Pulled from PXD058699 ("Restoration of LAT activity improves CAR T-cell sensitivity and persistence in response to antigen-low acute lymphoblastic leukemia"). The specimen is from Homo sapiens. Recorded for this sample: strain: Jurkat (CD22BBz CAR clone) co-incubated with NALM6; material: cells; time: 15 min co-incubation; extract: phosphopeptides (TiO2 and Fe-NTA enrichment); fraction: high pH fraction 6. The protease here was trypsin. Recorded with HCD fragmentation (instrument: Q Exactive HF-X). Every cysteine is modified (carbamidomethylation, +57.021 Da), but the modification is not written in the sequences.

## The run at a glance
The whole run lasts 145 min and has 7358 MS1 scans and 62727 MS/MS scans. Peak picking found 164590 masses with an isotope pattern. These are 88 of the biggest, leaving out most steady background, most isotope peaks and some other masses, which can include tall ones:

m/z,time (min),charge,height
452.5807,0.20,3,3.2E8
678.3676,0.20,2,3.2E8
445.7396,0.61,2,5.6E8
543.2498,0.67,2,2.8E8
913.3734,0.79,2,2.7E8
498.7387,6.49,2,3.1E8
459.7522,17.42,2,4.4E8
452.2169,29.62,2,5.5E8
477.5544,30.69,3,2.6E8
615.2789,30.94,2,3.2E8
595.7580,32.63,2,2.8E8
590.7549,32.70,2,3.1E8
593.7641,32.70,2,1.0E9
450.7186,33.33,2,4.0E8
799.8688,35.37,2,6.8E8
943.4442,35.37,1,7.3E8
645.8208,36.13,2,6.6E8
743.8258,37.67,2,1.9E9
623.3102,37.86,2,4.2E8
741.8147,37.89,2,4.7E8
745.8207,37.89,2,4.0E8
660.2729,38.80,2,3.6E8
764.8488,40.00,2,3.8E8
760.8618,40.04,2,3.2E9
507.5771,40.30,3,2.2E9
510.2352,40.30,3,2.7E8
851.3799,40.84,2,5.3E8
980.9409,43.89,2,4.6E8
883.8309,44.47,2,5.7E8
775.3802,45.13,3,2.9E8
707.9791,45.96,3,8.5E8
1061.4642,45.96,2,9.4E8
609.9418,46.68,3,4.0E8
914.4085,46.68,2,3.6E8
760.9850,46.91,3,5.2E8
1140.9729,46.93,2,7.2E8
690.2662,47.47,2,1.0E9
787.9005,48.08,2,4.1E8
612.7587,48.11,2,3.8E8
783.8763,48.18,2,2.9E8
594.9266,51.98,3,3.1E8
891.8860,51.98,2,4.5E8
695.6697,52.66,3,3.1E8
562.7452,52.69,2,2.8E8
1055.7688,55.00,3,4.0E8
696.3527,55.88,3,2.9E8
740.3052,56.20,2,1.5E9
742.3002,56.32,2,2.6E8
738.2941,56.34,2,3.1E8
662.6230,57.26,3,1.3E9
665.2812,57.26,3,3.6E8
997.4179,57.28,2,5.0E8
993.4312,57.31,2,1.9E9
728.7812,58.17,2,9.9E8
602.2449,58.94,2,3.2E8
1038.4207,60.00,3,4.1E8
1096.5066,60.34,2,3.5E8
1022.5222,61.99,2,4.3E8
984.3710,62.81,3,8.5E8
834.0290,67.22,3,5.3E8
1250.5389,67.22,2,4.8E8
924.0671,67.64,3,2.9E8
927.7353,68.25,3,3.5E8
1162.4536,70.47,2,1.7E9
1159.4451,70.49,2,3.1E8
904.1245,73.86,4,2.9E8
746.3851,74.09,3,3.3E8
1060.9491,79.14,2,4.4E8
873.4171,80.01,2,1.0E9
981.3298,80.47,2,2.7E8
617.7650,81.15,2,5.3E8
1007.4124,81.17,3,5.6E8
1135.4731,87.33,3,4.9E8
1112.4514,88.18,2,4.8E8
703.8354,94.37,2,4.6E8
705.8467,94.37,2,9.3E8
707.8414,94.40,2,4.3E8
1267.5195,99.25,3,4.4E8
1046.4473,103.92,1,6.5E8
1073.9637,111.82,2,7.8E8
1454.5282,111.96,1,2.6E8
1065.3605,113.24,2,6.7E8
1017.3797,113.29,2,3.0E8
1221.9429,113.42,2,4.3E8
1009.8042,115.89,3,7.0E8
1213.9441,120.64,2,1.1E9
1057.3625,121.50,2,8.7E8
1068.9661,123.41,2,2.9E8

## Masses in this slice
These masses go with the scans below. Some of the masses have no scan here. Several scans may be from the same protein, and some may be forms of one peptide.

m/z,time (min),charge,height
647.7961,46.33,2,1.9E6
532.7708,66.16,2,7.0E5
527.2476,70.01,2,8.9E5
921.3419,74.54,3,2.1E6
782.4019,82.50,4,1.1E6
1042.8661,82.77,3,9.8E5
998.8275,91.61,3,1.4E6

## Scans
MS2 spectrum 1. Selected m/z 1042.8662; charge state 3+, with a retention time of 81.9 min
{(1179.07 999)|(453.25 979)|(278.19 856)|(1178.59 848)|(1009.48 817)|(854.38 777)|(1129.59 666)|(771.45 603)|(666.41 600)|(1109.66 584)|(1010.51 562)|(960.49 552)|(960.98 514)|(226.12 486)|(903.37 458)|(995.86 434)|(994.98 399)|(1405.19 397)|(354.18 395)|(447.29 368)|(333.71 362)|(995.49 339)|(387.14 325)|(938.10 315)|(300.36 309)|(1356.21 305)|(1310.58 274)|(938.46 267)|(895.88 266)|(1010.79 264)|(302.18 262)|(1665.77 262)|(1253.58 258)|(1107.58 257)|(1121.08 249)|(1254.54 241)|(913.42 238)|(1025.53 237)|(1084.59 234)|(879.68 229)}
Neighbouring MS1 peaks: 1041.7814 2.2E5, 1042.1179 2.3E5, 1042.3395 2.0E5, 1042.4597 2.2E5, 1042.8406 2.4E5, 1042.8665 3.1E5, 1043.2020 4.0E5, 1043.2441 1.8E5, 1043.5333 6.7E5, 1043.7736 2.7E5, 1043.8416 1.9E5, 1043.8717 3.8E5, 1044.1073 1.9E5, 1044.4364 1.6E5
Ion assignments:
  453.25 int. PQGAV
  278.19 y2
  1178.59 y21++
  1009.48 y18++
  1129.59 y21-H3PO4++
  771.45 b7
  666.41 y5
  1109.66 b10
  960.49 y18-H3PO4++
  354.18 int. PQGA
  333.71 y5++
  302.18 b2-NH3
  1665.77 y14
Plausible peptides:
1. K(+4)WPQGAVPQLPPSAPATSEMTTT(ph)PER(+6)PR(+6)	35%
2. K(+4)WPQGAVPQLPPSAPATS(ph)EMTTTPER(+6)PR(+6)	5%
Positional isomers that this scan does not fully resolve.

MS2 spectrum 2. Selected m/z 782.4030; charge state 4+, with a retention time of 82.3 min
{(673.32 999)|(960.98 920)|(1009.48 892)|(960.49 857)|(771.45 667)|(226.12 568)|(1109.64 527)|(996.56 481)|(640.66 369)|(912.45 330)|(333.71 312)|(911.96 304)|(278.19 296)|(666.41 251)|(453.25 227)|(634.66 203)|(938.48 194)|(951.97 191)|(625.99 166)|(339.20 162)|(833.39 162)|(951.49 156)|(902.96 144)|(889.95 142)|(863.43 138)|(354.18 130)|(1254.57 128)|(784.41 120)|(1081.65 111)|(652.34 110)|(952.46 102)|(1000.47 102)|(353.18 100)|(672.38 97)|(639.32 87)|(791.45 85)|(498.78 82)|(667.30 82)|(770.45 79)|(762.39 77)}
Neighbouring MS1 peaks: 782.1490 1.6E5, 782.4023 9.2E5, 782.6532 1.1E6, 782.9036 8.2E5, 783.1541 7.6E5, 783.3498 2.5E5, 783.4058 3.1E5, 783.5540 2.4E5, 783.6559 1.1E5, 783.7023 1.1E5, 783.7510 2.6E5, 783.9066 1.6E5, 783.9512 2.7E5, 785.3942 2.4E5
Ion assignments:
  673.32 y18+++
  1009.48 y18++
  960.49 y18-H3PO4++
  771.45 b7
  226.12 int. PQ
  1109.64 b10
  996.56 b9
  333.71 y5++
  911.96 y17-H3PO4++
  278.19 y2
  666.41 y5
  453.25 int. PQGAV
  339.20 int. PQL
  833.39 y14++
  863.43 y16-H3PO4++
  354.18 int. PQGA
  784.41 y14-H3PO4++
  1081.65 a10
  1000.47 y18-H2O++
  353.18 int. PPSA
  672.38 b6
  498.78 b9++
Plausible peptides:
1. K(+4)WPQGAVPQLPPSAPATS(ph)EMTTTPER(+6)PR(+6)	30%
2. K(+4)WPQGAVPQLPPSAPATSEMTTT(ph)PER(+6)PR(+6)	25%
3. K(+4)WPQGAVPQLPPSAPAT(ph)SEMTTTPER(+6)PR(+6)	15%
4. K(+4)WPQGAVPQLPPSAPATSEMT(ph)TTPER(+6)PR(+6)	10%
Positional isomers that this scan does not fully resolve.

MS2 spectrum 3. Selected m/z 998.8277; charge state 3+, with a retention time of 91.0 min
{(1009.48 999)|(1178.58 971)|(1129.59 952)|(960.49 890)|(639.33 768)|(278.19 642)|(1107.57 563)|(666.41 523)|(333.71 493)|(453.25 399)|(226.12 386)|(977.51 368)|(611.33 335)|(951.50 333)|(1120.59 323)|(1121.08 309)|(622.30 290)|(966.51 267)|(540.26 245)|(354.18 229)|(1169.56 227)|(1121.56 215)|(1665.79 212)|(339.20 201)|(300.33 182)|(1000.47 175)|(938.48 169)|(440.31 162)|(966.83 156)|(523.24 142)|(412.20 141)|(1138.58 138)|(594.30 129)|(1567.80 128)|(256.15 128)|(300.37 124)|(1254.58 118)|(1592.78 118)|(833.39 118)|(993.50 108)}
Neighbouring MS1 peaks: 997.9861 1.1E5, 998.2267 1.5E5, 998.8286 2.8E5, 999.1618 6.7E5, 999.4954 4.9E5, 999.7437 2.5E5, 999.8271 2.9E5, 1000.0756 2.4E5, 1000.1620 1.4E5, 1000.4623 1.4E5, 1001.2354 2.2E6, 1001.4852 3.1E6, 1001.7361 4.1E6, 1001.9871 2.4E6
Ion assignments:
  1009.48 y18++
  1178.58 y21++
  1129.59 y21-H3PO4++
  960.49 b9-NH3
  639.33 b6
  278.19 y2
  666.41 y5
  333.71 y5++
  453.25 int. PQGAV
  226.12 int. PQ
  977.51 b9
  611.33 a6
  622.30 b6-NH3
  540.26 b5
  354.18 int. PQGA
  1665.79 y14
  339.20 int. PQL
  1000.47 y18-H2O++
  440.31 y3
  523.24 b5-NH3
  412.20 b3
  1567.80 y14-H3PO4
  256.15 a2
  833.39 y14++
Plausible peptides:
1. WPQGAVPQLPPSAPATSEMTTT(ph)PER(+6)PR(+6)	55%
2. WPQGAVPQLPPSAPATS(ph)EMTTTPER(+6)PR(+6)	15%
3. WPQGAVPQLPPSAPATSEMT(ph)TTPER(+6)PR(+6)	5%
4. WPQGAVPQLPPSAPAT(ph)SEMTTTPER(+6)PR(+6)	5%
Positional isomers that this scan does not fully resolve.

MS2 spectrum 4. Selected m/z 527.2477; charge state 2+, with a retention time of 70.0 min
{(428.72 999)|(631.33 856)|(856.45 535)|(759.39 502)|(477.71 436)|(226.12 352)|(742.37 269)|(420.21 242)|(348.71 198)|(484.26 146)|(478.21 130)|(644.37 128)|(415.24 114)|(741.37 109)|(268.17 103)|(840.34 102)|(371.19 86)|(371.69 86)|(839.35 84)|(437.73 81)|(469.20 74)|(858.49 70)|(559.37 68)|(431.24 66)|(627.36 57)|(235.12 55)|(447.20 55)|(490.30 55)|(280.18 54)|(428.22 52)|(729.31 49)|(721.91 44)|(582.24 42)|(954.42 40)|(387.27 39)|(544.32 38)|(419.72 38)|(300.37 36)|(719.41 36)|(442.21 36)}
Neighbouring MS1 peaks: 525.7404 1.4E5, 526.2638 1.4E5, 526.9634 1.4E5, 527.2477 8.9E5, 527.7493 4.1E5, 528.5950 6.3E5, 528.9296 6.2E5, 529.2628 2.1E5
Ion assignments:
  428.72 y7-H3PO4++
  631.33 y5-H3PO4
  856.45 y7-H3PO4
  759.39 y6-H3PO4
  477.71 y7++
  226.12 int. PQ
  484.26 y4-H3PO4
  415.24 y3
  268.17 y2
  840.34 y6-NH3
  839.35 y6-H2O
  469.20 y7-NH3++
  729.31 y5
  582.24 y4
  954.42 y7
Plausible peptides:
1. VPQFS(ph)FSR(+6)	99%

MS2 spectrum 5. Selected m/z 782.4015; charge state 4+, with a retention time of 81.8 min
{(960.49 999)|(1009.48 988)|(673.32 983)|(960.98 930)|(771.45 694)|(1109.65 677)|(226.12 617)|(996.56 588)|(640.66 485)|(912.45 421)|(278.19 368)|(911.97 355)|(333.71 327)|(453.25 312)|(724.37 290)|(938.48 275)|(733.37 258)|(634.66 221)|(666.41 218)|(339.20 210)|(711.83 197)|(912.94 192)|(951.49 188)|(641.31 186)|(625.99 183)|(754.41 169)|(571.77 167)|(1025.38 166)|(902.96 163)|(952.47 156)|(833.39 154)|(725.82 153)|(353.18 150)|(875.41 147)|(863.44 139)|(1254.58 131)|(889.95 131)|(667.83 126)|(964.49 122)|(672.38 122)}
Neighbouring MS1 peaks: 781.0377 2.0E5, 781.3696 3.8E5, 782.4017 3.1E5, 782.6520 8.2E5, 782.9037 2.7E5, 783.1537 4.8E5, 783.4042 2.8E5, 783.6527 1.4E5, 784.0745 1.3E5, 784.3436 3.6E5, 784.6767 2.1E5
Ion assignments:
  960.49 y18-H3PO4++
  1009.48 y18++
  673.32 y18+++
  771.45 b7
  1109.65 b10
  226.12 int. PQ
  996.56 b9
  278.19 y2
  911.97 y17-H3PO4++
  333.71 y5++
  453.25 int. PQGAV
  666.41 y5
  339.20 int. PQL
  754.41 b7-NH3
  833.39 y14++
  353.18 int. PPSA
  863.44 y16-H3PO4++
  672.38 b6
Plausible peptides:
1. K(+4)WPQGAVPQLPPSAPATS(ph)EMTTTPER(+6)PR(+6)	30%
2. K(+4)WPQGAVPQLPPSAPATSEMTTT(ph)PER(+6)PR(+6)	25%
3. K(+4)WPQGAVPQLPPSAPAT(ph)SEMTTTPER(+6)PR(+6)	15%
4. K(+4)WPQGAVPQLPPSAPATSEMT(ph)TTPER(+6)PR(+6)	10%
Positional isomers that this scan does not fully resolve.

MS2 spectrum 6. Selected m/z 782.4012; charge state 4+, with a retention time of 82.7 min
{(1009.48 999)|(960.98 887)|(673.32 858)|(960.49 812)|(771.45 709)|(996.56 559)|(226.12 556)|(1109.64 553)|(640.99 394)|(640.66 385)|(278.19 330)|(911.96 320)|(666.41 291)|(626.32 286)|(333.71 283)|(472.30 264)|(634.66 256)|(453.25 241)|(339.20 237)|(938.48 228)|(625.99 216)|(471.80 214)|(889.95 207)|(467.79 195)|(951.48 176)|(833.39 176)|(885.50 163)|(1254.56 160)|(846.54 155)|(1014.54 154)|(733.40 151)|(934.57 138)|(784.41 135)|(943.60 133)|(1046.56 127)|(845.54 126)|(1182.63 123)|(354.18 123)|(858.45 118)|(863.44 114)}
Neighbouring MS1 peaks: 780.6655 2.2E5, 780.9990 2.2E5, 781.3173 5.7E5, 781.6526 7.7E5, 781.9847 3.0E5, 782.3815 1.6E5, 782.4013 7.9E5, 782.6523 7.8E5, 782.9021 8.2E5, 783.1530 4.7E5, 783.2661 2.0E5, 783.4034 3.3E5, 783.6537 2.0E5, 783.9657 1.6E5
Ion assignments:
  1009.48 y18++
  673.32 y18+++
  960.49 y18-H3PO4++
  771.45 b7
  996.56 b9
  226.12 int. PQ
  1109.64 b10
  278.19 y2
  911.96 y17-H3PO4++
  666.41 y5
  333.71 y5++
  453.25 int. PQGAV
  339.20 int. PQL
  833.39 y14++
  784.41 y14-H3PO4++
  354.18 int. PQGA
  863.44 y16-H3PO4++
Plausible peptides:
1. K(+4)WPQGAVPQLPPSAPATS(ph)EMTTTPER(+6)PR(+6)	30%
2. K(+4)WPQGAVPQLPPSAPATSEMTTT(ph)PER(+6)PR(+6)	25%
3. K(+4)WPQGAVPQLPPSAPAT(ph)SEMTTTPER(+6)PR(+6)	15%
4. K(+4)WPQGAVPQLPPSAPATSEMT(ph)TTPER(+6)PR(+6)	10%
Positional isomers that this scan does not fully resolve.

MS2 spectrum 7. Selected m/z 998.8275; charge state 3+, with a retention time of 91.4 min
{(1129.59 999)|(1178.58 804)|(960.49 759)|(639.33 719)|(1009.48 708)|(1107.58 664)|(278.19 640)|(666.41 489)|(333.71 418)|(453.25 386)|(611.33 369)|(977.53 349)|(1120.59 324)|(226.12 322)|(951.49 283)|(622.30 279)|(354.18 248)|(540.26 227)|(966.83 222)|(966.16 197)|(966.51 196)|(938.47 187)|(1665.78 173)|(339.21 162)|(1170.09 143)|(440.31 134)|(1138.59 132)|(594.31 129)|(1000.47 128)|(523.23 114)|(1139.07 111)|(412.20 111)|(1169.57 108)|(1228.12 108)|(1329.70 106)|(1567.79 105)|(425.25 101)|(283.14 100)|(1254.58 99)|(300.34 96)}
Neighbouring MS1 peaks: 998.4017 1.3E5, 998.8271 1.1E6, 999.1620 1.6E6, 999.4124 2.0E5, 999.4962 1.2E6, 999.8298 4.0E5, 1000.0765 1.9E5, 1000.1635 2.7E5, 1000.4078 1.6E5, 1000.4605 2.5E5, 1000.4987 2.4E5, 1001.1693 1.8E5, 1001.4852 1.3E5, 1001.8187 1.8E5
Ion assignments:
  1129.59 y21-H3PO4++
  1178.58 y21++
  960.49 b9-NH3
  639.33 b6
  1009.48 y18++
  278.19 y2
  666.41 y5
  333.71 y5++
  453.25 int. PQGAV
  611.33 a6
  977.53 b9
  226.12 int. PQ
  622.30 b6-NH3
  354.18 int. PQGA
  540.26 b5
  966.16 precursor-H3PO4+++
  1665.78 y14
  339.21 int. PQL
  440.31 y3
  1000.47 y18-H2O++
  523.23 b5-NH3
  412.20 b3
  1169.57 y21-H2O++
  1228.12 y22++
  1329.70 b13
  1567.79 y14-H3PO4
  283.14 int. PQG
Plausible peptides:
1. WPQGAVPQLPPSAPATSEMTTT(ph)PER(+6)PR(+6)	55%
2. WPQGAVPQLPPSAPATS(ph)EMTTTPER(+6)PR(+6)	15%
3. WPQGAVPQLPPSAPATSEMT(ph)TTPER(+6)PR(+6)	5%
4. WPQGAVPQLPPSAPAT(ph)SEMTTTPER(+6)PR(+6)	5%
Positional isomers that this scan does not fully resolve.

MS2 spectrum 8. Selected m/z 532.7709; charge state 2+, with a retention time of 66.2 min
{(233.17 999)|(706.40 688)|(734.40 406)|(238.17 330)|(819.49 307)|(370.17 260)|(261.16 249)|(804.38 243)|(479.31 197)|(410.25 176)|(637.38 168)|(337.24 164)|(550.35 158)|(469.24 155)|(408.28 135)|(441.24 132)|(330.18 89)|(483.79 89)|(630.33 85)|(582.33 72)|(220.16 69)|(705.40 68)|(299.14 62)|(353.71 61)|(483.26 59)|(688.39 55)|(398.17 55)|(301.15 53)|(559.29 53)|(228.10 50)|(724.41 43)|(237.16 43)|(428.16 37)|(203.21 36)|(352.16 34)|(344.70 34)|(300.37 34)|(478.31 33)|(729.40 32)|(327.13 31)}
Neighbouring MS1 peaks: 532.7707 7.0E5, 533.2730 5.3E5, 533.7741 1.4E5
Ion assignments:
  233.17 a2
  706.40 y8-H3PO4
  238.17 y2
  819.49 y9-H3PO4
  261.16 b2
  804.38 y8
  479.31 y5
  410.25 y9-H3PO4++
  637.38 y7
  337.24 y3
  550.35 y6
  408.28 y4
  330.18 b3-H3PO4
  483.79 precursor-H3PO4++
  630.33 b7-H3PO4
  220.16 y2-H2O
  353.71 y8-H3PO4++
  301.15 int. SAAA
  559.29 b6-H3PO4
  428.16 b3
  729.40 b8-H3PO4
Plausible peptides:
1. FLS(ph)SAAAVSK(+4)	99%

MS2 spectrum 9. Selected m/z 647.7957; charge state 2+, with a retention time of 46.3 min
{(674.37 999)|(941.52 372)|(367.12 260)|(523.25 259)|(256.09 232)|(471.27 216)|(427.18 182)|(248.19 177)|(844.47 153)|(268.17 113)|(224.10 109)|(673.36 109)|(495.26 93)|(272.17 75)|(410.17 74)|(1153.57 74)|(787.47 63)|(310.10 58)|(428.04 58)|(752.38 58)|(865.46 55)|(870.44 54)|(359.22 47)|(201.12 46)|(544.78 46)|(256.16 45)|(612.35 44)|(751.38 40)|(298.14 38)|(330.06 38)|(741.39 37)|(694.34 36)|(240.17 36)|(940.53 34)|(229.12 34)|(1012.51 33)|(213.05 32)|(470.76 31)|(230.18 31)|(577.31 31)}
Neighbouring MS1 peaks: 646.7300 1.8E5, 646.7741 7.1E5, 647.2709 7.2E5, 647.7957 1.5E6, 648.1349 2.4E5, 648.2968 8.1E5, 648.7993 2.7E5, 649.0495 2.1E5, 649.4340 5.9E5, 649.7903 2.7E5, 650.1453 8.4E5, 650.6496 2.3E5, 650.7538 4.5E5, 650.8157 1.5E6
Ion assignments:
  674.37 y6
  941.52 y9
  523.25 b6-H3PO4
  256.09 b3-H3PO4
  471.27 y9++
  427.18 int. PAEE
  248.19 y2
  844.47 y8
  268.17 int. PGL
  410.17 b5-H3PO4
  359.22 y3-H2O
  298.14 int. PAE
  230.18 y2-H2O
  577.31 y5
Plausible peptides:
1. AS(ph)DPGLPAEEPK(+4)	99%

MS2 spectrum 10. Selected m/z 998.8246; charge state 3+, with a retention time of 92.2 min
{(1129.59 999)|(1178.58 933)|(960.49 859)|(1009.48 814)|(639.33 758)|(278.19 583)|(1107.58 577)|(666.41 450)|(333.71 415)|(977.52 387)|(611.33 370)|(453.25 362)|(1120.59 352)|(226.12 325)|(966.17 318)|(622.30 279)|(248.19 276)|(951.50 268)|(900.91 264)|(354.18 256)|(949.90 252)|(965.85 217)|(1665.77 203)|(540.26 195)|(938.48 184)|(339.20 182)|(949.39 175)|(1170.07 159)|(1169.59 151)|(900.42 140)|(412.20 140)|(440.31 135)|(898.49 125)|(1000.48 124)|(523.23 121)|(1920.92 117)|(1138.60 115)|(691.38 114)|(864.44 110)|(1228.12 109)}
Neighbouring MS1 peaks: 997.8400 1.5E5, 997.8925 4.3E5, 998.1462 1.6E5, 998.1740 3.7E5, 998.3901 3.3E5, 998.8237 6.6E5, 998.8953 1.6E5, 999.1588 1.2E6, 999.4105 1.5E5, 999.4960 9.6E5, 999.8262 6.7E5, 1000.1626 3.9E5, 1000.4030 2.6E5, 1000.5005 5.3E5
Ion assignments:
  1129.59 y21-H3PO4++
  1178.58 y21++
  960.49 b9-NH3
  1009.48 y18++
  639.33 b6
  278.19 y2
  666.41 y5
  333.71 y5++
  977.52 b9
  611.33 a6
  453.25 int. PQGAV
  226.12 int. PQ
  966.17 precursor-H3PO4+++
  622.30 b6-NH3
  354.18 int. PQGA
  1665.77 y14
  540.26 b5
  339.20 int. PQL
  1170.07 y21-NH3++
  412.20 b3
  440.31 y3
  1000.48 y18-H2O++
  523.23 b5-NH3
  1920.92 y17
  864.44 b8
  1228.12 y22++
Plausible peptides:
1. WPQGAVPQLPPSAPATSEMTTT(ph)PER(+6)PR(+6)	50%
2. WPQGAVPQLPPSAPATS(ph)EMTTTPER(+6)PR(+6)	15%
3. WPQGAVPQLPPSAPATSEMT(ph)TTPER(+6)PR(+6)	5%
4. WPQGAVPQLPPSAPAT(ph)SEMTTTPER(+6)PR(+6)	5%
Positional isomers that this scan does not fully resolve.

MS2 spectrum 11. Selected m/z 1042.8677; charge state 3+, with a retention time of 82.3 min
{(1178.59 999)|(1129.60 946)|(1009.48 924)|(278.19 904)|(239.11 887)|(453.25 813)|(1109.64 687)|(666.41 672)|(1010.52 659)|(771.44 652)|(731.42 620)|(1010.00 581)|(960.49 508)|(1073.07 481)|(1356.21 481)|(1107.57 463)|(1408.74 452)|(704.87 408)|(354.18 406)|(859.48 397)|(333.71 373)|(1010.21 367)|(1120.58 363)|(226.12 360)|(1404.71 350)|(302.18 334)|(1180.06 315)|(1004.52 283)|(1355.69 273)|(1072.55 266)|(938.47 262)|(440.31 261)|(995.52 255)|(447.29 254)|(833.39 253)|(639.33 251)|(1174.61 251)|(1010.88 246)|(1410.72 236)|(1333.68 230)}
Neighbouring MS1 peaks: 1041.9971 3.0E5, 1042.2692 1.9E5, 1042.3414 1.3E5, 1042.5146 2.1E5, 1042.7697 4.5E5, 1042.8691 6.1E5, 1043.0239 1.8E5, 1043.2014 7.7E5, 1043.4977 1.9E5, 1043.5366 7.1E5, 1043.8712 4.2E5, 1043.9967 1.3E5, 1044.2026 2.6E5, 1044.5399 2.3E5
Ion assignments:
  1178.59 y21++
  1129.60 y21-H3PO4++
  1009.48 y18++
  278.19 y2
  453.25 int. PQGAV
  1109.64 b10
  666.41 y5
  771.44 b7
  731.42 b14++
  960.49 y18-H3PO4++
  354.18 int. PQGA
  333.71 y5++
  1010.21 precursor-H3PO4+++
  226.12 int. PQ
  1404.71 y26++
  302.18 b2-NH3
  440.31 y3
  833.39 y14++
Plausible peptides:
1. K(+4)WPQGAVPQLPPSAPATSEMTTT(ph)PER(+6)PR(+6)	60%
2. K(+4)WPQGAVPQLPPSAPATS(ph)EMTTTPER(+6)PR(+6)	10%
3. K(+4)WPQGAVPQLPPSAPATSEMT(ph)TTPER(+6)PR(+6)	5%
4. K(+4)WPQGAVPQLPPSAPAT(ph)SEMTTTPER(+6)PR(+6)	5%
Positional isomers that this scan does not fully resolve.

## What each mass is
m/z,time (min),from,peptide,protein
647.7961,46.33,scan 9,AS(ph)DPGLPAEEPK(+4),CAD
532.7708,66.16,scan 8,FLS(ph)SAAAVSK(+4),CAD
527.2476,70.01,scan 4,VPQFS(ph)FSR(+6),CAD
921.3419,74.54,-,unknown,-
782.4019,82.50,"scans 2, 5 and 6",K(+4)WPQGAVPQLPPSAPATS(ph)EMTTTPER(+6)PR(+6) (only a guess),"CAD, if the peptide is right"
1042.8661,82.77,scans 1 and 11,K(+4)WPQGAVPQLPPSAPATSEMTTT(ph)PER(+6)PR(+6) (site uncertain),CAD
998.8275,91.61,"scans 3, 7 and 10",WPQGAVPQLPPSAPATSEMTTT(ph)PER(+6)PR(+6) (site uncertain),CAD

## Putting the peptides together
- Scans 3, 4, 7, 8, 9 and 11: 5 peptides of Multifunctional protein CAD (CAD, P27708). These scans cover residues 1110-1119, 1263-1270, 1811-1838 and 1858-1869 of its 2225 residues. Scans 1, 2, 5, 6 and 10 may belong here too.